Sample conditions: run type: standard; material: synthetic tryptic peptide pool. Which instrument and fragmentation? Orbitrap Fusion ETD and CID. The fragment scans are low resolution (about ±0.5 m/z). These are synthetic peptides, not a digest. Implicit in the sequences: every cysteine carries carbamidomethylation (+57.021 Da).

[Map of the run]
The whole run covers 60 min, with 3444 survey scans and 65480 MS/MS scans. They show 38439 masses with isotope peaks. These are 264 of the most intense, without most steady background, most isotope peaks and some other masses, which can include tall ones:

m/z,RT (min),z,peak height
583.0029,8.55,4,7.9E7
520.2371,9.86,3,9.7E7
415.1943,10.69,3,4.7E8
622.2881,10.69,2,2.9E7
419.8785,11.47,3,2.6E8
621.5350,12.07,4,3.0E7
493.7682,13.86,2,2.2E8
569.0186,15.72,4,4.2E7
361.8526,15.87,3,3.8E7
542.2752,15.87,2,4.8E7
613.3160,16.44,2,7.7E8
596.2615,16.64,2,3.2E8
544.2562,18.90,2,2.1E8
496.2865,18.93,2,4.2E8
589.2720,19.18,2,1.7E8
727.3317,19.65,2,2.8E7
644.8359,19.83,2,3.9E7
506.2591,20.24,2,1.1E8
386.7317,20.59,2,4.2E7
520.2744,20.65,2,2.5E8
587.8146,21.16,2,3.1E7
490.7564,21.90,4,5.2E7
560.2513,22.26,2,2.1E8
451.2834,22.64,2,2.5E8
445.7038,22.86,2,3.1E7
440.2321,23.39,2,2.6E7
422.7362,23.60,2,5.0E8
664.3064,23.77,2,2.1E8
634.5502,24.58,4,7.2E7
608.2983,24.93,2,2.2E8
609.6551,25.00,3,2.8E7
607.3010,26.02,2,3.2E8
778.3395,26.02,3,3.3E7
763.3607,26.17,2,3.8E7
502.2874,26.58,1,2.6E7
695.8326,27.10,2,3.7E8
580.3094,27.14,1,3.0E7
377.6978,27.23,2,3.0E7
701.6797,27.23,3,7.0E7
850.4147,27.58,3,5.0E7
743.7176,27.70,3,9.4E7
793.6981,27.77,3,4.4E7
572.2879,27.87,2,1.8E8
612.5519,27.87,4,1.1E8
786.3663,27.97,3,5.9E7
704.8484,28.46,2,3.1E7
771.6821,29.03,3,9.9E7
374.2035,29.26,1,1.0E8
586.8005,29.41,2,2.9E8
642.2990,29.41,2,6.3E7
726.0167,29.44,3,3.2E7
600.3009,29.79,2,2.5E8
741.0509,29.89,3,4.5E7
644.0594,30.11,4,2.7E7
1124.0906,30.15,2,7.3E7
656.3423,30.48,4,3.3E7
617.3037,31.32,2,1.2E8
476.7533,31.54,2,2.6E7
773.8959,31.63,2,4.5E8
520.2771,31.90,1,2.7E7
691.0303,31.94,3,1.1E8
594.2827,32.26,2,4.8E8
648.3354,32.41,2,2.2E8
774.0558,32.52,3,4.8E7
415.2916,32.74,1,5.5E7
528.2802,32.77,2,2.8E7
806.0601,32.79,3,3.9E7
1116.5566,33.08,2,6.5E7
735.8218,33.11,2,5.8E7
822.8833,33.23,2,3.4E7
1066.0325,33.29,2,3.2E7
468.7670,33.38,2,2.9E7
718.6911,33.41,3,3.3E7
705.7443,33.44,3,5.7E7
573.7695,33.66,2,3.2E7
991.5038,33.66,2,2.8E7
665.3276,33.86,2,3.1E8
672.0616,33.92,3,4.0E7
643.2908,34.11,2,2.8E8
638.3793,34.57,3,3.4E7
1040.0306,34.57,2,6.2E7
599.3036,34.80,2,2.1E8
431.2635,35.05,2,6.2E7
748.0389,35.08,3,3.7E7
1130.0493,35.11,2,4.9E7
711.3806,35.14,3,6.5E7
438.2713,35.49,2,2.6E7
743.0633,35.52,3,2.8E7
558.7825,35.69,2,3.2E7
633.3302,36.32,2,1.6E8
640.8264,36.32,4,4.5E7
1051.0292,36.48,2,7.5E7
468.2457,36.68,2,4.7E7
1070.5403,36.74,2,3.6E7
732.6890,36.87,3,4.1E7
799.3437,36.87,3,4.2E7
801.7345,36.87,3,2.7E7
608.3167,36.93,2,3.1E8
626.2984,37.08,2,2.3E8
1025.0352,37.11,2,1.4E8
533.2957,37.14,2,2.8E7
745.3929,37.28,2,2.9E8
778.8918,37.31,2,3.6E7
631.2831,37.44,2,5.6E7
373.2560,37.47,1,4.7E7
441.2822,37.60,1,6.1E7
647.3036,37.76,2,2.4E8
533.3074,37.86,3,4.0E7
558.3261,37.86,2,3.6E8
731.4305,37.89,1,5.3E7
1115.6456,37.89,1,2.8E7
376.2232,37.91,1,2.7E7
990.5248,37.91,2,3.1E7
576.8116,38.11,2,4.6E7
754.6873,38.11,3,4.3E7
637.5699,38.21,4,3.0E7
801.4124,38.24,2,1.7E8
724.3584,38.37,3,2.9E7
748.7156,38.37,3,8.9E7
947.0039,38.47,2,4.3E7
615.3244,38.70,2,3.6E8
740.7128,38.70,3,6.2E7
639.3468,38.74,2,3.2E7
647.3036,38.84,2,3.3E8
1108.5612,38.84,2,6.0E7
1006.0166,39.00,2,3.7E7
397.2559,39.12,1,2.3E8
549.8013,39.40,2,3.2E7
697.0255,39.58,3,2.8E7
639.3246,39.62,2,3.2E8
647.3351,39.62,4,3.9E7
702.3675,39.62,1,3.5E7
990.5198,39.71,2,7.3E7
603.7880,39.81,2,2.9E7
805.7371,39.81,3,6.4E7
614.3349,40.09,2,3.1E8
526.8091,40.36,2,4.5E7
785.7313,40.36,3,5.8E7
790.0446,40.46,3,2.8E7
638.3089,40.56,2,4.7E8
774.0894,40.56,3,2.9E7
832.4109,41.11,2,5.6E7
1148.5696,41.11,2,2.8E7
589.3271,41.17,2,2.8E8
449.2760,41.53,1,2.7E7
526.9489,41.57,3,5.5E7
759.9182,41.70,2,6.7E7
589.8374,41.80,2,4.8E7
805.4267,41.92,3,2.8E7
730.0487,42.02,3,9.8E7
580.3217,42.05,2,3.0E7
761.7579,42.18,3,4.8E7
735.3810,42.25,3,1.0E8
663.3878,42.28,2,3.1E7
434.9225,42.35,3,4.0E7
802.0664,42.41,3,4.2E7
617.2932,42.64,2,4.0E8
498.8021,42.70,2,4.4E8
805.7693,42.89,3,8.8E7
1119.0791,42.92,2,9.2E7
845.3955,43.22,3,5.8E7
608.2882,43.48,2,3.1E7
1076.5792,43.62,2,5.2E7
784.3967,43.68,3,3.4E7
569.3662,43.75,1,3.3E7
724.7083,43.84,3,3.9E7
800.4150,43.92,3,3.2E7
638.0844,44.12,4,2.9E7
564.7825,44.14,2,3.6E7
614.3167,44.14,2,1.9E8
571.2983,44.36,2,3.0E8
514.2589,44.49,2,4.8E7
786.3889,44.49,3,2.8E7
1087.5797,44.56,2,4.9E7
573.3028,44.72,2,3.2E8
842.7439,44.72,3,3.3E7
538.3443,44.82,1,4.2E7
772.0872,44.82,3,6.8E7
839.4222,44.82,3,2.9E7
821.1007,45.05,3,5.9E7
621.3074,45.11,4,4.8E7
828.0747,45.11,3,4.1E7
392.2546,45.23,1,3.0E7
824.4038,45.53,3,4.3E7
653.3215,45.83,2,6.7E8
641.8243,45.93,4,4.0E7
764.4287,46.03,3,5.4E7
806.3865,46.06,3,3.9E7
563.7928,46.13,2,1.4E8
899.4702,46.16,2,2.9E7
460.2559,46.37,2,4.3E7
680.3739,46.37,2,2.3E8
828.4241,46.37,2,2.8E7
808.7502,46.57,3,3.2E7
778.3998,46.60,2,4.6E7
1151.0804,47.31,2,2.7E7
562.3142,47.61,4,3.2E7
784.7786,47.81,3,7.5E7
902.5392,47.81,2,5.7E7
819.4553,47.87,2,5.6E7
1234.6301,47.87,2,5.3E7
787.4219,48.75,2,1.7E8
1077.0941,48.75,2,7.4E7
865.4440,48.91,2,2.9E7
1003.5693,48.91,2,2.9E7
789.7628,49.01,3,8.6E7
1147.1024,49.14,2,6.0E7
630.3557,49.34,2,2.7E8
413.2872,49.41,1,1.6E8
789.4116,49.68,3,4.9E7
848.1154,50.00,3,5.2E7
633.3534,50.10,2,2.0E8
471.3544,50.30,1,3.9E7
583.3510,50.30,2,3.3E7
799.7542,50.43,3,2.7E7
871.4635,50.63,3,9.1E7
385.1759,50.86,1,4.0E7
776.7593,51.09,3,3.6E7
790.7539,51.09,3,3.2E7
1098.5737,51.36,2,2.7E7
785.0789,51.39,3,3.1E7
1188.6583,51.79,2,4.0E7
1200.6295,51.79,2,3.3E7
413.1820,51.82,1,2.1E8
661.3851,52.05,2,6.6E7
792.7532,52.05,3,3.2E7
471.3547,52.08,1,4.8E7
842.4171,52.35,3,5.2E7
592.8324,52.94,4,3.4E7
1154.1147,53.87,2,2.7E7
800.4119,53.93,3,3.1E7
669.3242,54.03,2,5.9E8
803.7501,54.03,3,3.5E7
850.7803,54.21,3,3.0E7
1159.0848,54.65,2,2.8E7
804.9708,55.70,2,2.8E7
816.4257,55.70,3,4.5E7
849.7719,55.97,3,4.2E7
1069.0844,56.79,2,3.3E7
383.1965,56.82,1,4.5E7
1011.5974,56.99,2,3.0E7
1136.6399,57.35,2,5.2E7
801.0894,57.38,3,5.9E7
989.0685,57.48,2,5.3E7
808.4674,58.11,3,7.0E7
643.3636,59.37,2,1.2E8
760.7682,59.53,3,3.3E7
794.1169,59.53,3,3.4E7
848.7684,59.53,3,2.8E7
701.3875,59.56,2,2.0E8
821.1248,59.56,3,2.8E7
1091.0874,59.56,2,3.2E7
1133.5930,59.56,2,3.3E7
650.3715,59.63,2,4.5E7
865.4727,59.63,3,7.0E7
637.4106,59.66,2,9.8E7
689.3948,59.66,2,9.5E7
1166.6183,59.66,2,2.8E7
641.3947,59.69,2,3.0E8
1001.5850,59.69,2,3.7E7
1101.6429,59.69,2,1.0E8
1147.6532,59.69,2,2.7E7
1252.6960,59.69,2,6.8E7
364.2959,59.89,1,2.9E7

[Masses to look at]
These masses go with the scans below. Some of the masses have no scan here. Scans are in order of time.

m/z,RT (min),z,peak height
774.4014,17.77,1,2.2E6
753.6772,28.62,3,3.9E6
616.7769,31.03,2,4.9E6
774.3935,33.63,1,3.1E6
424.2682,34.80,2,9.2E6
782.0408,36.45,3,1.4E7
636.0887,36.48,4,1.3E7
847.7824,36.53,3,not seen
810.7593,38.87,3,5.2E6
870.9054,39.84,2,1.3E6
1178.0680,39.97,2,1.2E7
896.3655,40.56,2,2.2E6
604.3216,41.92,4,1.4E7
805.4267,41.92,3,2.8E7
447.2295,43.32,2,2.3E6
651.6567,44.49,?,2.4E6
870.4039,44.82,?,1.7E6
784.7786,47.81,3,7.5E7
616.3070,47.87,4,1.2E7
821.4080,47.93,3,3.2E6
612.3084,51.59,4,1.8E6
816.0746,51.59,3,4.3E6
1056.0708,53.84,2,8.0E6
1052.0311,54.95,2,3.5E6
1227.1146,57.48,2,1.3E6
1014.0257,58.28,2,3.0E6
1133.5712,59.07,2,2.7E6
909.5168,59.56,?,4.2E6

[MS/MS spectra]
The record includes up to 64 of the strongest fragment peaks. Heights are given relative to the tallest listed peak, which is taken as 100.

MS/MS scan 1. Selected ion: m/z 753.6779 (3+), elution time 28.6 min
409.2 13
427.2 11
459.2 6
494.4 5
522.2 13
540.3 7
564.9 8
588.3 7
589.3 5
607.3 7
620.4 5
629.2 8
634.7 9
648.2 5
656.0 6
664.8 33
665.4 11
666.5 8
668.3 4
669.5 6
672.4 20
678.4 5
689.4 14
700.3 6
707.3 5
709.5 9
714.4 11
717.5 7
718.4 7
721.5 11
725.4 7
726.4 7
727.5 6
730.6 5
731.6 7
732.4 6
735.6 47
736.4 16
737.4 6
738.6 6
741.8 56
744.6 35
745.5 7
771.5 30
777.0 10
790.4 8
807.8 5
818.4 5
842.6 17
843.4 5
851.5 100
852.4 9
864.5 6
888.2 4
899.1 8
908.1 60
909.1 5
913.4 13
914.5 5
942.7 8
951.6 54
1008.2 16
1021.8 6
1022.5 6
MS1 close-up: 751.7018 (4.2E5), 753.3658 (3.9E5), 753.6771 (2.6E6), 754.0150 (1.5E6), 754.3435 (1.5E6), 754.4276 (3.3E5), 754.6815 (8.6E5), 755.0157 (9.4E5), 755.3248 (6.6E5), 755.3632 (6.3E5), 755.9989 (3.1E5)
ID: EDLSLCNVAEHSNTTEGPTGK [confident, 99%]
Assignments:
m/z 851.5: y16^2+
m/z 908.1: y17^2+
m/z 951.6: y18^2+
m/z 735.6: b13^2+
m/z 664.8: y13^2+
m/z 771.5: y15^2+
m/z 672.4: y19^3+ or y7-NH3
m/z 1008.2: y19^2+
m/z 689.4: y7
m/z 913.4: b8-H2O
m/z 714.4: y14^2+
m/z 427.2: b4-H2O
m/z 777.0: b14-H2O^2+
m/z 634.7: b11^2+ or y18^3+
m/z 564.9: y11^2+
m/z 899.1: y17-H2O^2+
m/z 790.4: y8
m/z 718.4: b6
m/z 588.3: y6
m/z 540.3: b5-H2O
m/z 459.2: y5
m/z 700.3: b6-H2O
m/z 678.4: b12^2+
m/z 914.5: b8-H2O isotope

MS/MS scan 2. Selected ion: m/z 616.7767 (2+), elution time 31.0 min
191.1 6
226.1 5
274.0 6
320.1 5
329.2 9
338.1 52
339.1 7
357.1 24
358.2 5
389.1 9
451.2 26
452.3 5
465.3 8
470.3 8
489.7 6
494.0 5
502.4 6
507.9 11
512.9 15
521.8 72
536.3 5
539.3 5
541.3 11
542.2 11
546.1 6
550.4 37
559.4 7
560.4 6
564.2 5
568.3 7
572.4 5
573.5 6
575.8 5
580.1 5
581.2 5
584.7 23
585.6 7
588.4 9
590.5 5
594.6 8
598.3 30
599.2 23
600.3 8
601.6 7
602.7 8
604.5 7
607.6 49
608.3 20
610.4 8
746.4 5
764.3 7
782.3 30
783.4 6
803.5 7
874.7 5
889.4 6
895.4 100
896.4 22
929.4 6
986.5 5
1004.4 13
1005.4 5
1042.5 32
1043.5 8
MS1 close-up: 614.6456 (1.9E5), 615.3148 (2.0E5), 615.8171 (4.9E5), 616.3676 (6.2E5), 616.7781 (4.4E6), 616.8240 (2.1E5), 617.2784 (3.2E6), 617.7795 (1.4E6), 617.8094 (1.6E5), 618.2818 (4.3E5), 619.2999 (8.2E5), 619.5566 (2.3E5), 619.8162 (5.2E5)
ID: DLDSHTLIM(+15.99)GD [confident, 99%]
Assignments:
m/z 895.4: b8
m/z 521.8: b9^2+
m/z 338.1: y3
m/z 607.6: p-H2O^2+
m/z 550.4: b10^2+ or y10-H2O^2+
m/z 1042.5: b9
m/z 782.3: b7
m/z 451.2: y4
m/z 896.4: b8 isotope
m/z 512.9: b9-H2O^2+
m/z 1004.4: y9
m/z 541.3: b10-H2O^2+
m/z 1043.5: b9 isotope
m/z 559.4: y10^2+
m/z 764.3: b7-H2O
m/z 568.3: b5
m/z 191.1: y2
m/z 889.4: y8
m/z 783.4: b7 isotope
m/z 564.2: y5
m/z 986.5: y9-H2O
m/z 1005.4: y9 isotope
m/z 320.1: y3-H2O
m/z 452.3: y4 isotope

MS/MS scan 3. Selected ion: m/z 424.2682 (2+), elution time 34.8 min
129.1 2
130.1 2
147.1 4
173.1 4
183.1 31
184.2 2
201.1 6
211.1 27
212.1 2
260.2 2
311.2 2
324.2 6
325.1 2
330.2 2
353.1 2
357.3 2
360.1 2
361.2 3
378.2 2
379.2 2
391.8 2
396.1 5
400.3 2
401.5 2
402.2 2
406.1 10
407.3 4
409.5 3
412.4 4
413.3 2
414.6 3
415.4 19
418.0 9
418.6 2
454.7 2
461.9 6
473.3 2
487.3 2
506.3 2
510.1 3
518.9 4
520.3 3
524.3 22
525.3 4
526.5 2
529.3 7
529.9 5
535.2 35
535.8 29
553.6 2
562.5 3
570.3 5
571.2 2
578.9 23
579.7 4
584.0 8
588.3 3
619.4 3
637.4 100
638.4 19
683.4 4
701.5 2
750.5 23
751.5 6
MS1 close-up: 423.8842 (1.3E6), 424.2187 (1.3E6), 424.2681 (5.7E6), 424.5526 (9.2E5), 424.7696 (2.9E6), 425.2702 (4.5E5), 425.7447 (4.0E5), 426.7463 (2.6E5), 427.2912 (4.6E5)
ID: PLIYTLK [confident, 99%]
Assignments:
m/z 637.4: y5
m/z 183.1: a2
m/z 211.1: b2
m/z 750.5: y6
m/z 524.3: y4
m/z 415.4: p-H2O^2+
m/z 638.4: y5 isotope
m/z 324.2: b3
m/z 751.5: y6 isotope
m/z 570.3: b5-H2O
m/z 683.4: b6-H2O
m/z 525.3: y4 isotope
m/z 147.1: y1
m/z 361.2: y3
m/z 619.4: y5-H2O
m/z 588.3: b5
m/z 506.3: y4-H2O
m/z 701.5: b6
m/z 571.2: b5-H2O isotope

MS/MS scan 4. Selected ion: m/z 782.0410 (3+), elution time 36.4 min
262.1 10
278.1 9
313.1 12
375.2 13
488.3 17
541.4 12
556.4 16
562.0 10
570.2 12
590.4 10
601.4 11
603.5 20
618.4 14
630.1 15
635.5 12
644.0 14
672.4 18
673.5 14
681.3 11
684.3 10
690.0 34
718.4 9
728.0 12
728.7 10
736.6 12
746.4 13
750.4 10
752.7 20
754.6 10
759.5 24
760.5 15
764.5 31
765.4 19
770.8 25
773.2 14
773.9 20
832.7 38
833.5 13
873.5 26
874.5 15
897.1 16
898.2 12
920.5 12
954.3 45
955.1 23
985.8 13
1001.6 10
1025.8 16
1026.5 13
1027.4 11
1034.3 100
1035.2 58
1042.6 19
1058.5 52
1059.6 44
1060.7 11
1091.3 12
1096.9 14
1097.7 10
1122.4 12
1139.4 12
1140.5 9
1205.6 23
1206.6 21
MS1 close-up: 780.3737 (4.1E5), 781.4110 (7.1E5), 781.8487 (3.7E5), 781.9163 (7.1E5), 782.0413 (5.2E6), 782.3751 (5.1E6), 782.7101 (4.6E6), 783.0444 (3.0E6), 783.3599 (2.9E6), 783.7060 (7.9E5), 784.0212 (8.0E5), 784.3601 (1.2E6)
ID: YNCNECGKIFGQNSALLIDK [confident, 99%]
Assignments:
m/z 1034.3: y18^2+
m/z 1058.5: y10
m/z 954.3: y17^2+
m/z 1059.6: y10 isotope
m/z 832.7: y15^2+
m/z 690.0: y18^3+
m/z 873.5: y8
m/z 759.5: y7
m/z 1205.6: y11
m/z 1206.6: y11 isotope
m/z 603.5: y11^2+
m/z 752.7: y14^2+
m/z 672.4: y6
m/z 488.3: y4
m/z 897.1: y16^2+
m/z 760.5: y7 isotope
m/z 874.5: y8 isotope
m/z 644.0: b10^2+
m/z 985.8: b17^2+
m/z 1026.5: b8
m/z 375.2: y3
m/z 1091.3: y19^2+
m/z 1122.4: b9-NH3
m/z 570.2: b9^2+
m/z 736.6: b12^2+
m/z 1139.4: b9
m/z 601.4: y5
m/z 681.3: b5
m/z 262.1: y2
m/z 1001.6: y9
m/z 1140.5: b9 isotope
m/z 278.1: b2

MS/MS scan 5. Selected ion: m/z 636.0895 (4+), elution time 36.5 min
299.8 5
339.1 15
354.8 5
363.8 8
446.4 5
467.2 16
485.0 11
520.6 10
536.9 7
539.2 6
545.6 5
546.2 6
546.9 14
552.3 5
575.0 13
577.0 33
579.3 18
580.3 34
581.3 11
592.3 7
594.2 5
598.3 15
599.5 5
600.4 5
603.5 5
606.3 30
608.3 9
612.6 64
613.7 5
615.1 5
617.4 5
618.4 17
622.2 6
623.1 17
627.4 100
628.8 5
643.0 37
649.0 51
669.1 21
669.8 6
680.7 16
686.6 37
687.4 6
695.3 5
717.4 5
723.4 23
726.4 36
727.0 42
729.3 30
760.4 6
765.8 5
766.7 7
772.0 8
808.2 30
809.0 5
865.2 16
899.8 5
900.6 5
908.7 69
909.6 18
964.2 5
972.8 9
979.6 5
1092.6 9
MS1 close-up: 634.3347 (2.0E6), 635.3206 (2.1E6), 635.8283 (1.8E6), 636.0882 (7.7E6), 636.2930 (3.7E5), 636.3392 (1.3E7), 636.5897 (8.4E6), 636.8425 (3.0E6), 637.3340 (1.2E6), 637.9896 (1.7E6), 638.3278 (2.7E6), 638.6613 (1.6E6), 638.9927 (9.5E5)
ID: EVQQIQSNYDIAIAELHVQKSK [confident, 99%]
Assignments:
m/z 908.7: y16^2+ or b16^2+
m/z 612.6: y11^2+
m/z 649.0: y17^3+
m/z 686.6: y18^3+ or b12-H2O^2+
m/z 726.4: y6 or b6
m/z 580.3: b5-H2O
m/z 577.0: y10^2+ or y15^3+
m/z 729.3: y19^3+
m/z 606.3: y16^3+
m/z 808.2: y14^2+
m/z 669.1: y12^2+
m/z 467.2: b4-H2O
m/z 865.2: y15^2+
m/z 339.1: b3-H2O
m/z 598.3: b5
m/z 581.3: b5-H2O isotope
m/z 520.6: y9^2+
m/z 972.8: y17^2+
m/z 772.0: y20^3+
m/z 599.5: b5 isotope
m/z 695.3: b12^2+

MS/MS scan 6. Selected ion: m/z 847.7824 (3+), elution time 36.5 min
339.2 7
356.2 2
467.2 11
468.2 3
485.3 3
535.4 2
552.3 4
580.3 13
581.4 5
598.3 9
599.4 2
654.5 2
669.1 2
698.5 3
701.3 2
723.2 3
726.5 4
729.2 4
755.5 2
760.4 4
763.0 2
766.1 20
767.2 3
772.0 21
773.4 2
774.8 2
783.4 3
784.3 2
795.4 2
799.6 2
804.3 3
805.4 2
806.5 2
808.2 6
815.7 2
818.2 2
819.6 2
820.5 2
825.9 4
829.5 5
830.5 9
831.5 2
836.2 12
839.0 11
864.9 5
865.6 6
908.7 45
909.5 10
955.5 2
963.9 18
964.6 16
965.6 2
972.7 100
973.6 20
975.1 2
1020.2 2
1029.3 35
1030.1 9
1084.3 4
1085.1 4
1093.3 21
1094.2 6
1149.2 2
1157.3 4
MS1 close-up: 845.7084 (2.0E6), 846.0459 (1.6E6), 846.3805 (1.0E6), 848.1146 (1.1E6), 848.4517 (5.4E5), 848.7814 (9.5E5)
Same neutral mass as scan 5, at another charge and at about the same time. Shared peaks include scan 5's b5, y14^2+, y15^2+, y17^2+ and y20^3+.
ID: EVQQIQSNYDIAIAELHVQKSK [fairly confident, 90%]
Assignments:
m/z 972.7: y17^2+
m/z 908.7: y16^2+ or b16^2+
m/z 1029.3: y18^2+
m/z 772.0: y20^3+
m/z 1093.3: y19^2+
m/z 766.1: y20-H2O^3+ or y20-NH3^3+
m/z 963.9: y17-H2O^2+ or y17-NH3^2+
m/z 580.3: b5-H2O
m/z 467.2: b4-H2O
m/z 598.3: b5
m/z 339.2: b3-H2O
m/z 808.2: y14^2+
m/z 864.9: y15^2+
m/z 1157.3: y20^2+
m/z 485.3: b4
m/z 599.4: b5 isotope

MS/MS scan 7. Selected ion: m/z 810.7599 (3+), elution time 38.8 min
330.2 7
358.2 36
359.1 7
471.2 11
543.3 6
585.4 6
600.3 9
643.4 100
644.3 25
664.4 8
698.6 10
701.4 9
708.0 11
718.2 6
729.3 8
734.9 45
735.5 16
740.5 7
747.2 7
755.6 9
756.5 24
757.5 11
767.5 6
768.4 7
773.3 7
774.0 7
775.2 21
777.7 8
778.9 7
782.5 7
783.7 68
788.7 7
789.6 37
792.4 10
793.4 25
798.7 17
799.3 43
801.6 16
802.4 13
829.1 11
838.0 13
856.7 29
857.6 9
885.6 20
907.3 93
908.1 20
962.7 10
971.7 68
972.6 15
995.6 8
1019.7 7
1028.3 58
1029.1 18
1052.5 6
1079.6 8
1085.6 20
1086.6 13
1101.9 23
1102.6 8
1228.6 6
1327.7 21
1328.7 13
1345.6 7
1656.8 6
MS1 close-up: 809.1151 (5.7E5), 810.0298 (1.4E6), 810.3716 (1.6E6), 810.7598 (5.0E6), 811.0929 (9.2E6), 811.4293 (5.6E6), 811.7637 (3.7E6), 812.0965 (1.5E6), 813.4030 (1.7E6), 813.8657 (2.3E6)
ID: EVM(+15.99)LETYNHLVSLEIPSSKPK [confident, 99%]
Assignments:
m/z 643.4: y6
m/z 907.3: y16^2+
m/z 971.7: y17^2+
m/z 1028.3: y18^2+
m/z 734.9: y19^3+
m/z 358.2: b3-H2O
m/z 856.7: y15^2+
m/z 644.3: y6 isotope
m/z 756.5: y7
m/z 1101.9: y19^2+
m/z 775.2: y14^2+
m/z 1327.7: b11-H2O
m/z 1085.6: y10
m/z 885.6: y8
m/z 838.0: b14^2+
m/z 1328.7: b11-H2O isotope
m/z 1086.6: y10 isotope
m/z 708.0: b12-H2O^2+
m/z 829.1: b14-H2O^2+
m/z 471.2: b4-H2O
m/z 757.5: y7 isotope
m/z 962.7: y17-H2O^2+
m/z 600.3: b5-H2O
m/z 701.4: b6-H2O
m/z 664.4: b11-H2O^2+
m/z 1345.6: b11
m/z 773.3: b13^2+
m/z 359.1: b3-H2O isotope
m/z 718.2: y13^2+
m/z 1228.6: b10-H2O
m/z 543.3: y10^2+
m/z 1656.8: b14-H2O

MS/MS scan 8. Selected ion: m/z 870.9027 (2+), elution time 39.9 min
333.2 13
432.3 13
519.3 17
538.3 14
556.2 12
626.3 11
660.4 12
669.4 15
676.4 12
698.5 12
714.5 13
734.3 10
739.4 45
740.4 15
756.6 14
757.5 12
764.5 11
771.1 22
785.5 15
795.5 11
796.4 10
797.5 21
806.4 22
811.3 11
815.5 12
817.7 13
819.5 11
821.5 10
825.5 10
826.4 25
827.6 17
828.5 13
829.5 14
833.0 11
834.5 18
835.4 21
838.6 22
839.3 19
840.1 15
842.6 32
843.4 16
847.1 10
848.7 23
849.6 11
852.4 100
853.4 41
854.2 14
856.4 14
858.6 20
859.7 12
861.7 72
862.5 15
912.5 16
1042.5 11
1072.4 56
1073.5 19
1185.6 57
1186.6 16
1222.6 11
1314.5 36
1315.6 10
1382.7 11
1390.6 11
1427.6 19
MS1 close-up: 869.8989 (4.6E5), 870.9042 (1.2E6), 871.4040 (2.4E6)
ID: EAILELCDDYSVADK [confident, 99%]
Assignments:
m/z 861.7: p-H2O^2+
m/z 1185.6: y10
m/z 1072.4: y9
m/z 1314.5: y11
m/z 771.1: y13^2+
m/z 806.4: y14^2+
m/z 797.5: y7
m/z 1073.5: y9 isotope
m/z 1427.6: y12
m/z 519.3: y5
m/z 912.5: y8
m/z 1186.6: y10 isotope
m/z 669.4: b6
m/z 538.3: b5-H2O
m/z 829.5: b7
m/z 714.5: y12^2+
m/z 333.2: y3
m/z 432.3: y4
m/z 556.2: b5
m/z 1390.6: b12-H2O
m/z 1222.6: b10
m/z 1315.6: y11 isotope

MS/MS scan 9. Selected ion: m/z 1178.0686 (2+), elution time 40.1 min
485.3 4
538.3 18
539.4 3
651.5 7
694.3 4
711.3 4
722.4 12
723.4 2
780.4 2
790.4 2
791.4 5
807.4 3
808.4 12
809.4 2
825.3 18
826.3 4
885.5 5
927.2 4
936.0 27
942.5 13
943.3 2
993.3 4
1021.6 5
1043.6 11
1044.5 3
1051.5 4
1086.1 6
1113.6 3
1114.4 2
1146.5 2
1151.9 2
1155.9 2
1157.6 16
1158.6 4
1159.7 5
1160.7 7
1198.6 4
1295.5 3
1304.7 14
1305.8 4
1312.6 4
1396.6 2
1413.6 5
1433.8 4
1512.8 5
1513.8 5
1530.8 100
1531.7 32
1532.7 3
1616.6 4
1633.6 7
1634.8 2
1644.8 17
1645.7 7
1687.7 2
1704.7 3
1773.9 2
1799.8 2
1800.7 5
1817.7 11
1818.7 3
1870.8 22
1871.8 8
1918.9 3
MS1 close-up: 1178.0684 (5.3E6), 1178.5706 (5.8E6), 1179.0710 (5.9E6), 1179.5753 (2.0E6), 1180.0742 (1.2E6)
ID: ALEGNPENPEFNTGYAITVYR [confident, 99%]
Assignments:
m/z 1530.8: y13
m/z 1531.7: y13 isotope
m/z 936.0: y16^2+
m/z 1870.8: y16
m/z 538.3: y4
m/z 825.3: b8
m/z 1644.8: y14
m/z 1157.6: y10
m/z 1304.7: y11
m/z 942.5: y8
m/z 722.4: y6
m/z 808.4: b8-NH3
m/z 1817.7: b17
m/z 1043.6: y9
m/z 1871.8: y16 isotope
m/z 651.5: y5
m/z 1633.6: b15
m/z 1645.7: y14 isotope
m/z 1086.1: y19^2+
m/z 885.5: y7
m/z 1800.7: b17-NH3
m/z 1021.6: y18^2+
m/z 1512.8: y13-H2O
m/z 1413.6: b13
m/z 1051.5: b10
m/z 694.3: b7-NH3
m/z 1312.6: b12
m/z 1198.6: b11
m/z 1433.8: y12
m/z 826.3: b8 isotope
m/z 485.3: b5
m/z 1158.6: y10 isotope
m/z 1305.8: y11 isotope
m/z 711.3: b7
m/z 1616.6: b15-NH3
m/z 1704.7: b16
m/z 1818.7: b17 isotope
m/z 1918.9: b18
m/z 1044.5: y9 isotope
m/z 807.4: b8-H2O
m/z 1295.5: b12-NH3
m/z 539.4: y4 isotope
m/z 943.3: y8 isotope
m/z 809.4: b8-NH3 isotope
m/z 1634.8: b15 isotope
m/z 1396.6: b13-NH3
m/z 1799.8: b17-H2O
m/z 723.4: y6 isotope
m/z 1773.9: y15
m/z 1687.7: b16-NH3

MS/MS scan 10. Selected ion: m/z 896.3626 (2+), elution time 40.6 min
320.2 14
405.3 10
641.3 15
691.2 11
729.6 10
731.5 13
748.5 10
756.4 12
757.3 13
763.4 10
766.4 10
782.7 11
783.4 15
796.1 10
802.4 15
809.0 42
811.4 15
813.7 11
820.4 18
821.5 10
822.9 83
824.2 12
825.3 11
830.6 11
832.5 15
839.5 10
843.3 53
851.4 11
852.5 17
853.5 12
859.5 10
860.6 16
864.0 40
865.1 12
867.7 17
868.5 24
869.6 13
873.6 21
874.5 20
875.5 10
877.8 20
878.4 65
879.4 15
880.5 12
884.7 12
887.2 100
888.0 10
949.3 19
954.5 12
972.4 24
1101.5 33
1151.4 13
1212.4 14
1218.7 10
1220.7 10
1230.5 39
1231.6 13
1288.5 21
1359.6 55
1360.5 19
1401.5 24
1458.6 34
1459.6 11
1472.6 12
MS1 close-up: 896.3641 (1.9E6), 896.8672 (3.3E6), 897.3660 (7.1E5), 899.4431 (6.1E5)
ID: MGMIEEEESDHLGWE [confident, 99%]
Assignments:
m/z 887.2: p-H2O^2+
m/z 822.9: b14^2+
m/z 1359.6: y11
m/z 843.3: y7
m/z 1230.5: y10
m/z 1458.6: b13
m/z 1101.5: y9
m/z 972.4: y8
m/z 1401.5: b12
m/z 1288.5: b11
m/z 949.3: b8
m/z 1360.5: y11 isotope
m/z 820.4: b7
m/z 641.3: y5
m/z 802.4: b7-H2O or y13^2+
m/z 320.2: b3
m/z 1231.6: y10 isotope
m/z 1151.4: b10
m/z 1472.6: y12
m/z 756.4: y6
m/z 1459.6: b13 isotope
m/z 691.2: b6
m/z 821.5: b7 isotope
m/z 405.3: a4

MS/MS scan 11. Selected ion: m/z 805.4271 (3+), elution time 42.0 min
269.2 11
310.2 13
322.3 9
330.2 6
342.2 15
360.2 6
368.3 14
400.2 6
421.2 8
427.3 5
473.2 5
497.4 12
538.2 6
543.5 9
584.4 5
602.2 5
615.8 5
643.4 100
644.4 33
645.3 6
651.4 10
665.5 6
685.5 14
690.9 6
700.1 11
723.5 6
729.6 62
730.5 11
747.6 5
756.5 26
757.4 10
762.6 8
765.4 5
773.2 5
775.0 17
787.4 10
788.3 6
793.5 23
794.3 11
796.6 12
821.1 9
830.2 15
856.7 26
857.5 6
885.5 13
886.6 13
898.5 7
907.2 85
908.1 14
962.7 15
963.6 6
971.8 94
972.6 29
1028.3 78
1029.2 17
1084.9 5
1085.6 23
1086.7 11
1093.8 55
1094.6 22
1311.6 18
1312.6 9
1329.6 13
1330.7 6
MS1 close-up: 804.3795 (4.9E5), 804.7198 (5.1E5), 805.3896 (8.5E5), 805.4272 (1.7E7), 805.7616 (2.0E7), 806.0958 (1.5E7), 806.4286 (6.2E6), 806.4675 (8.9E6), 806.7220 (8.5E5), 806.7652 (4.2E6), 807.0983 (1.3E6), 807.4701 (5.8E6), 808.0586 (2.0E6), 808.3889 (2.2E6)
Compared with scan 7, this peptide measures about 16.00 Da lighter. Shared peaks include that scan's y8, y10, y10^2+, y14^2+, y15^2+, y16^2+, y17^2+ and y18^2+. Shifted by that mass, divided by the ion's charge: that scan's b11 to 1329.6, b13^2+ to 765.4, b14^2+ to 830.2, y19^2+ to 1093.8, y19^3+ to 729.6.
ID: EVMLETYNHLVSLEIPSSKPK [confident, 99%]
Assignments:
m/z 643.4: y6
m/z 971.8: y17^2+
m/z 907.2: y16^2+
m/z 1028.3: y18^2+
m/z 729.6: y19^3+
m/z 1093.8: y19^2+
m/z 644.4: y6 isotope
m/z 856.7: y15^2+
m/z 756.5: y7
m/z 1085.6: y10
m/z 1311.6: b11-H2O
m/z 775.0: y14^2+
m/z 962.7: y17-H2O^2+
m/z 342.2: b3-H2O
m/z 830.2: b14^2+
m/z 885.5: y8
m/z 1329.6: b11
m/z 1086.7: y10 isotope
m/z 757.4: y7 isotope
m/z 1312.6: b11-H2O isotope
m/z 543.5: y10^2+
m/z 322.3: y6^2+
m/z 821.1: b14-H2O^2+
m/z 762.6: y20^3+
m/z 360.2: b3
m/z 1330.7: b11 isotope
m/z 665.5: b11^2+
m/z 615.8: b10^2+
m/z 473.2: b4
m/z 765.4: b13^2+
m/z 602.2: b5

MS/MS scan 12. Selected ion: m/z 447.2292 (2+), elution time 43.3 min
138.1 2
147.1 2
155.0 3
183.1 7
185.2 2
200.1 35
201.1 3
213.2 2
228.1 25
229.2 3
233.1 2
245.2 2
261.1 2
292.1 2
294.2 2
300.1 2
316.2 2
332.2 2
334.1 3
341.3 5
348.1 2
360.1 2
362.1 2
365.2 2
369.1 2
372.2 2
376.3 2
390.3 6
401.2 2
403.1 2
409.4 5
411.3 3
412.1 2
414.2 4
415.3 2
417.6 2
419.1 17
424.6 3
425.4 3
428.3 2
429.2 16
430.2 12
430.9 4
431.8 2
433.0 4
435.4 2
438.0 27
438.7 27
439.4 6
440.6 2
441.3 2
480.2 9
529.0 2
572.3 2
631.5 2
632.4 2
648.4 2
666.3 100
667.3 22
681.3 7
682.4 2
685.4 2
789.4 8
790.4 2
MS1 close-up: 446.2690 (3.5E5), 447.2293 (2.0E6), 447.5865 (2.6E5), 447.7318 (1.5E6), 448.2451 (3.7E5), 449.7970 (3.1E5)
ID: NLWDAFK [confident, 99%]
Assignments:
m/z 666.3: y5
m/z 200.1: a2
m/z 438.0: p-H2O^2+
m/z 228.1: b2
m/z 667.3: y5 isotope
m/z 480.2: y4
m/z 390.3: y6^2+
m/z 414.2: b3
m/z 572.3: a5
m/z 365.2: y3
m/z 294.2: y2
m/z 415.3: b3 isotope

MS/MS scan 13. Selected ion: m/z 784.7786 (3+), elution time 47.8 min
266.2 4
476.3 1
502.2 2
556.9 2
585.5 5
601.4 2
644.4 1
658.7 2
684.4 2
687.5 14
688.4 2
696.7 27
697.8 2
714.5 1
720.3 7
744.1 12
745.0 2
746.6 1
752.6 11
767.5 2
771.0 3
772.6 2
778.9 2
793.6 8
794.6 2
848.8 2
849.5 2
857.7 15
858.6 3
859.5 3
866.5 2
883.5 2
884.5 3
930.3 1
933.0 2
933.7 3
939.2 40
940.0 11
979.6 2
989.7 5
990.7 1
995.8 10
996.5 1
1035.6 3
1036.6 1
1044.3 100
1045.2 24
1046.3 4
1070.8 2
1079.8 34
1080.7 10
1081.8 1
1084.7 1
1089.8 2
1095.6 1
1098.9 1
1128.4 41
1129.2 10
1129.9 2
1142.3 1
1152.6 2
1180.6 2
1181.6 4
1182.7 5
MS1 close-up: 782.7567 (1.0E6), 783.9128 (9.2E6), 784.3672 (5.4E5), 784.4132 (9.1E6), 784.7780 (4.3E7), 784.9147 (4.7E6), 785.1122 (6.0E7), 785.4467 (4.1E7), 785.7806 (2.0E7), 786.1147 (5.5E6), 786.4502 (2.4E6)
ID: PPAPIYQVLGFGPRSQGVILSR [confident, 99%]
Assignments:
m/z 1044.3: y19^2+
m/z 1128.4: y21^2+
m/z 939.2: y17^2+
m/z 1079.8: y20^2+
m/z 696.7: y19^3+
m/z 857.7: y16^2+
m/z 687.5: y13^2+
m/z 744.1: y14^2+
m/z 752.6: y21^3+
m/z 995.8: y18^2+
m/z 793.6: y15^2+
m/z 720.3: y20^3+
m/z 585.5: y11^2+
m/z 989.7: b19^2+
m/z 266.2: b3
m/z 849.5: b8-NH3
m/z 556.9: y10^2+

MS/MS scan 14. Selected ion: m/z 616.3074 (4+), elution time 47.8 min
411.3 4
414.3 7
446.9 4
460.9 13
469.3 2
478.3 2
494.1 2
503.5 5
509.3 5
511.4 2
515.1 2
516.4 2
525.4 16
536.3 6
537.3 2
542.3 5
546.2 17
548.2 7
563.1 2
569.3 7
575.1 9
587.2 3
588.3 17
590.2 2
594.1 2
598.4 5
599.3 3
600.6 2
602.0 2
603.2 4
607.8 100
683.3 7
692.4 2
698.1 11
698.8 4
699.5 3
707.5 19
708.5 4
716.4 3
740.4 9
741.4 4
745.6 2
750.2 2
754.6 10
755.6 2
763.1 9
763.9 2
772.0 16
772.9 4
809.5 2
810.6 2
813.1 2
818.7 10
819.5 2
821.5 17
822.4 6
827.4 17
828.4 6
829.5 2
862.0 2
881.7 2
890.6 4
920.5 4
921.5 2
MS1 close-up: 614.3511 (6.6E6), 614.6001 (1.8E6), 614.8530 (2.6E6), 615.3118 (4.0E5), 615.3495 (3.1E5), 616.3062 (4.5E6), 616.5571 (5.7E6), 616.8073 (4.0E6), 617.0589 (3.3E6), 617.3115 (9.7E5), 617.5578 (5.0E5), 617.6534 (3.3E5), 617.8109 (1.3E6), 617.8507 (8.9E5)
ID: DLAHLAAEVEGKCLQSGFEM(+15.99)LK [confident, 99%]
Assignments:
m/z 707.5: y12^2+
m/z 821.5: b8
m/z 546.2: b15^3+
m/z 827.4: y7
m/z 525.4: b10^2+
m/z 772.0: y13^2+
m/z 460.9: b9^2+
m/z 698.1: b13^2+
m/z 754.6: b14^2+
m/z 818.7: b15^2+
m/z 740.4: y6
m/z 575.1: b16^3+
m/z 683.3: y5
m/z 828.4: y7 isotope
m/z 822.4: b8 isotope
m/z 536.3: y4
m/z 741.4: y6 isotope
m/z 920.5: b9
m/z 537.3: y4 isotope

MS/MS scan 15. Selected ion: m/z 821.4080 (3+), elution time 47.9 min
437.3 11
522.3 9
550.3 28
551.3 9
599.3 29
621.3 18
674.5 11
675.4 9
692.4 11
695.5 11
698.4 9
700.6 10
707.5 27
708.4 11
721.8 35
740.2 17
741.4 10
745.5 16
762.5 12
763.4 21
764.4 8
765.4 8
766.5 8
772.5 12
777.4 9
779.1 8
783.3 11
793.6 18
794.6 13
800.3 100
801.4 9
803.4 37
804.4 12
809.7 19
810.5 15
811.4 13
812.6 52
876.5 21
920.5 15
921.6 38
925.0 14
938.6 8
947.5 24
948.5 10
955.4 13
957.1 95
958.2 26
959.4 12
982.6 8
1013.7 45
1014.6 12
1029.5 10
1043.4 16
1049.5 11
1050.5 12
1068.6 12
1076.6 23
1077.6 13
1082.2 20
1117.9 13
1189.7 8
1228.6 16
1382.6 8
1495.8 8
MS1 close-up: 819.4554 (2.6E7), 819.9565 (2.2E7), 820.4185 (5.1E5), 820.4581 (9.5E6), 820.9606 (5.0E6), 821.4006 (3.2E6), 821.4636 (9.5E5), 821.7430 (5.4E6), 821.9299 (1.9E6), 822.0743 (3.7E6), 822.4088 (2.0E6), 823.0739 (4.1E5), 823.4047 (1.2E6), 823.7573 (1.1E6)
Same neutral mass as scan 14, in a different charge state and at about the same time. The peaks in common include that scan's b9, y6 and y12^2+.
ID: DLAHLAAEVEGKCLQSGFEM(+15.99)LK [confident, 99%]
Assignments:
m/z 957.1: y17^2+
m/z 812.6: y14-H2O^2+
m/z 1013.7: y18^2+
m/z 921.6: y16^2+
m/z 803.4: b8-H2O
m/z 721.8: y19^3+
m/z 550.3: b5
m/z 707.5: y12^2+
m/z 1082.2: y19^2+
m/z 621.3: b6
m/z 740.2: y6
m/z 745.5: b14-H2O^2+ or y20^3+
m/z 1228.6: y10
m/z 920.5: b9
m/z 1117.9: y20^2+
m/z 955.4: y8
m/z 804.4: b8-H2O isotope
m/z 1068.6: y9
m/z 1050.5: y9-H2O
m/z 1049.5: b10
m/z 437.3: b4
m/z 692.4: b7
m/z 741.4: y6 isotope
m/z 522.3: a5
m/z 551.3: b5 isotope

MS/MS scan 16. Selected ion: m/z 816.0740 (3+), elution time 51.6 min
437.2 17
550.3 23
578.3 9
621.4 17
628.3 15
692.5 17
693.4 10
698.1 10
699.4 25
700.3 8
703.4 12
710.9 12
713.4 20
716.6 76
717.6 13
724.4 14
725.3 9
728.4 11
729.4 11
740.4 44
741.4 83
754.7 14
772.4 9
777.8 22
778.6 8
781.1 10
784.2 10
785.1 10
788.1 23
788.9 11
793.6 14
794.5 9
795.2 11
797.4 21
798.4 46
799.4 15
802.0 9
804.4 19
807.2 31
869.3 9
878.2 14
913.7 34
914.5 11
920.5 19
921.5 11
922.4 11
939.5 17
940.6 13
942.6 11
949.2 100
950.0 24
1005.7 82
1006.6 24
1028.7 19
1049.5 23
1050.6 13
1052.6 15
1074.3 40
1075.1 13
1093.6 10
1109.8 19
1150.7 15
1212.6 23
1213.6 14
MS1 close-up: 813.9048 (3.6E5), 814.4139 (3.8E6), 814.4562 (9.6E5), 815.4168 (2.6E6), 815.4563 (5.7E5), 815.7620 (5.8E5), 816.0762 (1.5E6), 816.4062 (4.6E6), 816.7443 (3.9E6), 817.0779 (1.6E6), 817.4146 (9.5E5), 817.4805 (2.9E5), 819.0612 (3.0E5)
Against scan 14, this peptide measures about 16.00 Da lighter. The peaks in common include that scan's b9, b13^2+ and b14^2+. Shifted by that mass, divided by the ion's charge: that scan's y6 to 724.4, y12^2+ to 699.4.
ID: DLAHLAAEVEGKCLQSGFEMLK [confident, 99%]
Assignments:
m/z 949.2: y17^2+
m/z 1005.7: y18^2+
m/z 716.6: y19^3+
m/z 740.4: y20^3+
m/z 1074.3: y19^2+
m/z 913.7: y16^2+
m/z 699.4: y12^2+
m/z 1049.5: b10
m/z 550.3: b5
m/z 1212.6: y10
m/z 1109.8: y20^2+
m/z 920.5: b9
m/z 1028.7: b19^2+
m/z 437.2: b4
m/z 939.5: y8
m/z 621.4: b6
m/z 692.5: b7
m/z 1150.7: b21^2+
m/z 1052.6: y9
m/z 1213.6: y10 isotope
m/z 878.2: y15^2+
m/z 754.7: b14^2+
m/z 724.4: y6
m/z 940.6: y8 isotope
m/z 1050.6: b10 isotope
m/z 698.1: b13^2+
m/z 693.4: b7 isotope

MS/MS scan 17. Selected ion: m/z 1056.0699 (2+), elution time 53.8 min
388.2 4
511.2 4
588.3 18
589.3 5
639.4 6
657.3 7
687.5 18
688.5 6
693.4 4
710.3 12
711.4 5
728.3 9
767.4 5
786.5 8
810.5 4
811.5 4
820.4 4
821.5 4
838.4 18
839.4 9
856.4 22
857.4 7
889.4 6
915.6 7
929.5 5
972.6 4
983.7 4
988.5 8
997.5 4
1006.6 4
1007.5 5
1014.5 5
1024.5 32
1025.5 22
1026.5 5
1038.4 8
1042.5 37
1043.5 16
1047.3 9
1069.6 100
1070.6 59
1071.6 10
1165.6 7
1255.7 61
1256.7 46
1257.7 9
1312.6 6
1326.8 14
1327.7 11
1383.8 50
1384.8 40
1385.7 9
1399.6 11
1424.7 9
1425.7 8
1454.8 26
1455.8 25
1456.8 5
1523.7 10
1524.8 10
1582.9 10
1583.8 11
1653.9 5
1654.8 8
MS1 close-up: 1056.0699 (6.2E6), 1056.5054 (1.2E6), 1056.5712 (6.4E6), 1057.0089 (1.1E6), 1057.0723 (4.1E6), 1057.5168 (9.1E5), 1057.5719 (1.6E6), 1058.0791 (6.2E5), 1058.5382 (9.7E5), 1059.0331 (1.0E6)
ID: IGGTEAQAGAWPWVVSLQIK [confident, 99%]
Assignments:
m/z 1069.6: y9
m/z 1255.7: y10
m/z 1070.6: y9 isotope
m/z 1383.8: y12
m/z 1256.7: y10 isotope
m/z 1384.8: y12 isotope
m/z 1042.5: b11
m/z 1024.5: b11-H2O
m/z 1454.8: y13
m/z 1455.8: y13 isotope
m/z 856.4: b10
m/z 838.4: b10-H2O
m/z 588.3: y5
m/z 687.5: y6
m/z 1043.5: b11 isotope
m/z 1326.8: y11
m/z 710.3: b8-H2O
m/z 1327.7: y11 isotope
m/z 1583.8: y14 isotope
m/z 1524.8: b15 isotope
m/z 1523.7: b15
m/z 1582.9: y14
m/z 1424.7: b14
m/z 1047.3: p-H2O^2+
m/z 728.3: b8
m/z 1425.7: b14 isotope
m/z 786.5: y7
m/z 857.4: b10 isotope
m/z 657.3: b7
m/z 688.5: y6 isotope
m/z 639.4: b7-H2O
m/z 1653.9: y15
m/z 589.3: y5 isotope
m/z 1014.5: a11
m/z 767.4: b9-H2O
m/z 511.2: b6-H2O
m/z 972.6: y8
m/z 388.2: y3

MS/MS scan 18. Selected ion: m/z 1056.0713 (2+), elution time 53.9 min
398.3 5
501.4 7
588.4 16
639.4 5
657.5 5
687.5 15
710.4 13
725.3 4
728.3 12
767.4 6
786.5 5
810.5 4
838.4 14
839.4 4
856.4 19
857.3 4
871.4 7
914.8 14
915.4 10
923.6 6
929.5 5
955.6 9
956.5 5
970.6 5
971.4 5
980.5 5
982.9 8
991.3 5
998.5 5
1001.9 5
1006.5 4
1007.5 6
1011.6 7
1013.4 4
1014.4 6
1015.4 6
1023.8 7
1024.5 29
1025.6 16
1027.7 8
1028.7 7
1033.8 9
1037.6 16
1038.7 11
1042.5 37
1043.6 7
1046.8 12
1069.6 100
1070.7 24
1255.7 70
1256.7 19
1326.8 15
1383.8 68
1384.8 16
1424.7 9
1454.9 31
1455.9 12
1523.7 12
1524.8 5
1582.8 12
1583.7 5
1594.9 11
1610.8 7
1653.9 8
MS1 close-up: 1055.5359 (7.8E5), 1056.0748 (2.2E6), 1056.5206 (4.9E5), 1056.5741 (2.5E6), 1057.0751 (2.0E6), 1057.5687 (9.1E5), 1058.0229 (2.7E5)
Same precursor as scan 17 and at about the same time. Shared peaks include scan 17's y7, y9, y10, y11, y12, y13, y14 and y15.
ID: IGGTEAQAGAWPWVVSLQIK [confident, 99%]
Assignments:
m/z 1069.6: y9
m/z 1255.7: y10
m/z 1383.8: y12
m/z 1042.5: b11
m/z 1454.9: y13
m/z 1024.5: b11-H2O
m/z 1070.7: y9 isotope
m/z 856.4: b10
m/z 1256.7: y10 isotope
m/z 588.4: y5
m/z 1384.8: y12 isotope
m/z 1025.6: b11-H2O isotope
m/z 687.5: y6
m/z 1326.8: y11
m/z 838.4: b10-H2O
m/z 710.4: b8-H2O
m/z 1455.9: y13 isotope
m/z 1582.8: y14
m/z 1523.7: b15
m/z 728.3: b8
m/z 1424.7: b14
m/z 955.6: y8-NH3
m/z 1653.9: y15
m/z 1043.6: b11 isotope
m/z 1610.8: b16
m/z 501.4: y4
m/z 767.4: b9-H2O
m/z 657.5: b7
m/z 786.5: y7
m/z 639.4: b7-H2O
m/z 956.5: y8-NH3 isotope
m/z 1583.7: y14 isotope
m/z 1524.8: b15 isotope
m/z 857.3: b10 isotope

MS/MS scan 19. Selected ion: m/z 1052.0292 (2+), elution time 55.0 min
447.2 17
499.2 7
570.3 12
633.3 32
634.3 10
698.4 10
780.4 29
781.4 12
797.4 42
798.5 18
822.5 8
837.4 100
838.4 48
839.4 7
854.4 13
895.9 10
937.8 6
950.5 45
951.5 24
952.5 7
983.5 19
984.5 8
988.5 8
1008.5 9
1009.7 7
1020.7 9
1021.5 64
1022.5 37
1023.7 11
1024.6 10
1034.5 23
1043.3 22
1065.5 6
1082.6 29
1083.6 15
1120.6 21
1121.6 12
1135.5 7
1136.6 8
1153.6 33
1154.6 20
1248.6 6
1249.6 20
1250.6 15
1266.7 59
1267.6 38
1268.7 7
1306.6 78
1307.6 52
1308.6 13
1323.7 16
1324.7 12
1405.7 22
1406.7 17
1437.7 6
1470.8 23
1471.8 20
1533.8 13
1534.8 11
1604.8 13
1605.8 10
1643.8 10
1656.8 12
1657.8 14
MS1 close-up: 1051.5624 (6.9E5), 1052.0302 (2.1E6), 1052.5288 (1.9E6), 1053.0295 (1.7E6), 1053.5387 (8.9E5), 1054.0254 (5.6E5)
ID: DLQAAAQVGEVALGFWGQDK [confident, 99%]
Assignments:
m/z 837.4: y7
m/z 1306.6: y12
m/z 1021.5: y9
m/z 1266.7: b13
m/z 1307.6: y12 isotope
m/z 838.4: y7 isotope
m/z 950.5: y8
m/z 797.4: b8
m/z 1267.6: b13 isotope
m/z 1022.5: y9 isotope
m/z 1153.6: b12
m/z 633.3: y5
m/z 780.4: y6 or b8-NH3
m/z 1082.6: b11
m/z 951.5: y8 isotope
m/z 1470.8: b15
m/z 1043.3: p-H2O^2+
m/z 1405.7: y13
m/z 1120.6: y10
m/z 1154.6: b12 isotope
m/z 1471.8: b15 isotope
m/z 1249.6: y11
m/z 983.5: b10
m/z 798.5: b8 isotope
m/z 447.2: y4
m/z 1406.7: y13 isotope
m/z 1323.7: b14
m/z 1250.6: y11 isotope
m/z 1083.6: b11 isotope
m/z 1657.8: y16-H2O
m/z 1533.8: y14
m/z 854.4: b9
m/z 1604.8: y15
m/z 1324.7: b14 isotope
m/z 1656.8: b16
m/z 570.3: b6
m/z 1121.6: y10 isotope
m/z 1534.8: y14 isotope
m/z 634.3: y5 isotope
m/z 698.4: b7
m/z 1605.8: y15 isotope
m/z 984.5: b10 isotope
m/z 1136.6: b12-NH3
m/z 1135.5: b12-H2O
m/z 499.2: b5
m/z 1248.6: b13-H2O
m/z 1065.5: b11-NH3
m/z 937.8: y18^2+

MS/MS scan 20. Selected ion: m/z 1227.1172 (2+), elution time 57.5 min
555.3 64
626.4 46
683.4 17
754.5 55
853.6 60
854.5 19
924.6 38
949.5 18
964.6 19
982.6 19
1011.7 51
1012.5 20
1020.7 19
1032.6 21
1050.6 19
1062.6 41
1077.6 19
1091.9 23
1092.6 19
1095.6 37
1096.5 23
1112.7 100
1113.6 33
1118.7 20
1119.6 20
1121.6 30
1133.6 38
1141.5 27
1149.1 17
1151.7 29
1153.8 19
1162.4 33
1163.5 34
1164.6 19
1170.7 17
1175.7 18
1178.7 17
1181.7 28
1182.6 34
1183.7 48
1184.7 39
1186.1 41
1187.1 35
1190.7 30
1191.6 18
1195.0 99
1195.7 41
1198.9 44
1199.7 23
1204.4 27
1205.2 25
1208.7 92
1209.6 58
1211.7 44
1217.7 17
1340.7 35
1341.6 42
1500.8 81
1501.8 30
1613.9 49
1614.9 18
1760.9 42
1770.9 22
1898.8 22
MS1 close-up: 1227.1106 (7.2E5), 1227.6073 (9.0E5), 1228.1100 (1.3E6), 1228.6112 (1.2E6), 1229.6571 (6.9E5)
ID: FPTM(+15.99)EAFLCEVTSAVQAPLAVR [confident, 99%]
Assignments:
m/z 1112.7: y11
m/z 1500.8: y14
m/z 555.3: y5
m/z 853.6: y8
m/z 754.5: y7
m/z 1011.7: y10
m/z 1613.9: y15
m/z 626.4: y6
m/z 1211.7: y12
m/z 1341.6: b11
m/z 1760.9: y16
m/z 924.6: y9
m/z 1340.7: y13
m/z 1113.6: y11 isotope
m/z 1501.8: y14 isotope
m/z 1898.8: b17
m/z 1012.5: y10 isotope
m/z 1153.8: y21^2+
m/z 854.5: y8 isotope
m/z 1614.9: y15 isotope

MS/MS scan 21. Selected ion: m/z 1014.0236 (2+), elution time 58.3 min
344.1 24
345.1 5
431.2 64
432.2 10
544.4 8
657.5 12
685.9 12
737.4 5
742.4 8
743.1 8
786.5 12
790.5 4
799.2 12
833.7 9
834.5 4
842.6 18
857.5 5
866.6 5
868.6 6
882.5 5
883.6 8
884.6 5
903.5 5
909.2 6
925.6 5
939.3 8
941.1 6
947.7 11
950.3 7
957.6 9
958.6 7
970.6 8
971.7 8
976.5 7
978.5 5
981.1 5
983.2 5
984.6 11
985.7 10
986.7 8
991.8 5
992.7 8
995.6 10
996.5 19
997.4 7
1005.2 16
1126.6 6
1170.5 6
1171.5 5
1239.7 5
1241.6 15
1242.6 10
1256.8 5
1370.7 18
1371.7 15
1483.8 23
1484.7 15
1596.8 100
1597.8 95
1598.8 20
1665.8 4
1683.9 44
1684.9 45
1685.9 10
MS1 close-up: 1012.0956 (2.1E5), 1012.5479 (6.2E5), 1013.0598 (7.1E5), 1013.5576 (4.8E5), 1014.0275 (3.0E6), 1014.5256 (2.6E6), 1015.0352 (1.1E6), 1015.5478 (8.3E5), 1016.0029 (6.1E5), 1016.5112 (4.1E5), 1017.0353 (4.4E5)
ID: AALSDAELGRWAELLSPLD [confident, 99%]
Assignments:
m/z 1596.8: b15
m/z 1597.8: b15 isotope
m/z 431.2: y4
m/z 1684.9: y15
m/z 1683.9: b16
m/z 344.1: y3
m/z 1483.8: b14
m/z 842.6: b16^2+
m/z 1370.7: b13
m/z 1005.2: p-H2O^2+
m/z 1484.7: b14 isotope
m/z 1241.6: b12
m/z 1371.7: b13 isotope
m/z 799.2: b15^2+
m/z 786.5: y7
m/z 657.5: y6
m/z 984.6: b10
m/z 947.7: b18^2+
m/z 1685.9: y15 isotope
m/z 1242.6: b12 isotope
m/z 432.2: y4 isotope
m/z 742.4: b14^2+
m/z 544.4: y5
m/z 1170.5: b11
m/z 857.5: y8
m/z 1171.5: b11 isotope
m/z 1239.7: y11-NH3
m/z 1256.8: y11
m/z 978.5: y18^2+
m/z 1665.8: b16-H2O

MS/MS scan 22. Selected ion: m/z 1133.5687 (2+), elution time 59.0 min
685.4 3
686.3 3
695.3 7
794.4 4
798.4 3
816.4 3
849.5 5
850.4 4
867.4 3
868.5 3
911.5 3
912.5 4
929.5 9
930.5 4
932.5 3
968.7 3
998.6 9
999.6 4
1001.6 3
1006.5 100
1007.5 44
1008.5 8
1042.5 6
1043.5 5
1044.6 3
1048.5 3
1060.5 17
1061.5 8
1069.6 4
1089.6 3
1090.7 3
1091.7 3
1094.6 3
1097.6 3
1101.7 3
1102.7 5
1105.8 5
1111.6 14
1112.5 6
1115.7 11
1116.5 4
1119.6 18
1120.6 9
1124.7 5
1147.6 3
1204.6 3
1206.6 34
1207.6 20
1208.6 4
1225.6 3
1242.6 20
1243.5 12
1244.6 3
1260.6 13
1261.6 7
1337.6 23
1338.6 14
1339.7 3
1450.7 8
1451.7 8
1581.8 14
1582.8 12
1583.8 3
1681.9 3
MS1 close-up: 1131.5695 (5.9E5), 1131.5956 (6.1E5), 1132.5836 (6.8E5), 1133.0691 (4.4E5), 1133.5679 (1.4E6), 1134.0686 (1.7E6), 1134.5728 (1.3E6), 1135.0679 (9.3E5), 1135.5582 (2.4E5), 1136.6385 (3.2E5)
ID: LQQDTVMLMSLPDVCQLFK [fairly confident, 90%]
Assignments:
m/z 1006.5: y8
m/z 1007.5: y8 isotope
m/z 1206.6: y10
m/z 1337.6: y11
m/z 1207.6: y10 isotope
m/z 1242.6: b11-H2O
m/z 1119.6: y9
m/z 1060.5: b9
m/z 1581.8: y13
m/z 1338.6: y11 isotope
m/z 1260.6: b11
m/z 1243.5: b11-H2O isotope
m/z 1582.8: y13 isotope
m/z 929.5: b8
m/z 1120.6: y9 isotope
m/z 1061.5: b9 isotope
m/z 1450.7: y12
m/z 1451.7: y12 isotope
m/z 695.3: y5
m/z 1261.6: b11 isotope
m/z 1042.5: b9-H2O
m/z 1124.7: p-H2O^2+
m/z 794.4: y6
m/z 930.5: b8 isotope
m/z 912.5: b8-NH3
m/z 911.5: b8-H2O
m/z 685.4: b6
m/z 816.4: b7
m/z 798.4: b7-H2O
m/z 1147.6: b10
m/z 1101.7: y9-H2O

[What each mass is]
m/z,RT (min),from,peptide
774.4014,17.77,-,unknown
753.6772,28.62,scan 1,EDLSLCNVAEHSNTTEGPTGK
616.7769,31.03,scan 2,DLDSHTLIM(+15.99)GD
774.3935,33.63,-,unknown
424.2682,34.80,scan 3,PLIYTLK
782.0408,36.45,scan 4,YNCNECGKIFGQNSALLIDK
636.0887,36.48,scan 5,EVQQIQSNYDIAIAELHVQKSK
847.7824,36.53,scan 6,EVQQIQSNYDIAIAELHVQKSK
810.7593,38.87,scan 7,EVM(+15.99)LETYNHLVSLEIPSSKPK
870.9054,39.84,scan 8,EAILELCDDYSVADK
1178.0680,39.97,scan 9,ALEGNPENPEFNTGYAITVYR
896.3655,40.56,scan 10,MGMIEEEESDHLGWE
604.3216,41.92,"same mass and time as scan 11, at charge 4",EVMLETYNHLVSLEIPSSKPK
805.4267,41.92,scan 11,EVMLETYNHLVSLEIPSSKPK
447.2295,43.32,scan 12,NLWDAFK
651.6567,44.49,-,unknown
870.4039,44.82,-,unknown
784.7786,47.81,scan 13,PPAPIYQVLGFGPRSQGVILSR
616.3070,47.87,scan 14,DLAHLAAEVEGKCLQSGFEM(+15.99)LK
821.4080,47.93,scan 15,DLAHLAAEVEGKCLQSGFEM(+15.99)LK
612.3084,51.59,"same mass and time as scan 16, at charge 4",DLAHLAAEVEGKCLQSGFEMLK
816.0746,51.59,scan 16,DLAHLAAEVEGKCLQSGFEMLK
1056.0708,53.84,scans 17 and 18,IGGTEAQAGAWPWVVSLQIK
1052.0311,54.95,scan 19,DLQAAAQVGEVALGFWGQDK
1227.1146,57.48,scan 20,FPTM(+15.99)EAFLCEVTSAVQAPLAVR
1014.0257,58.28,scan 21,AALSDAELGRWAELLSPLD
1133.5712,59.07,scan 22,LQQDTVMLMSLPDVCQLFK
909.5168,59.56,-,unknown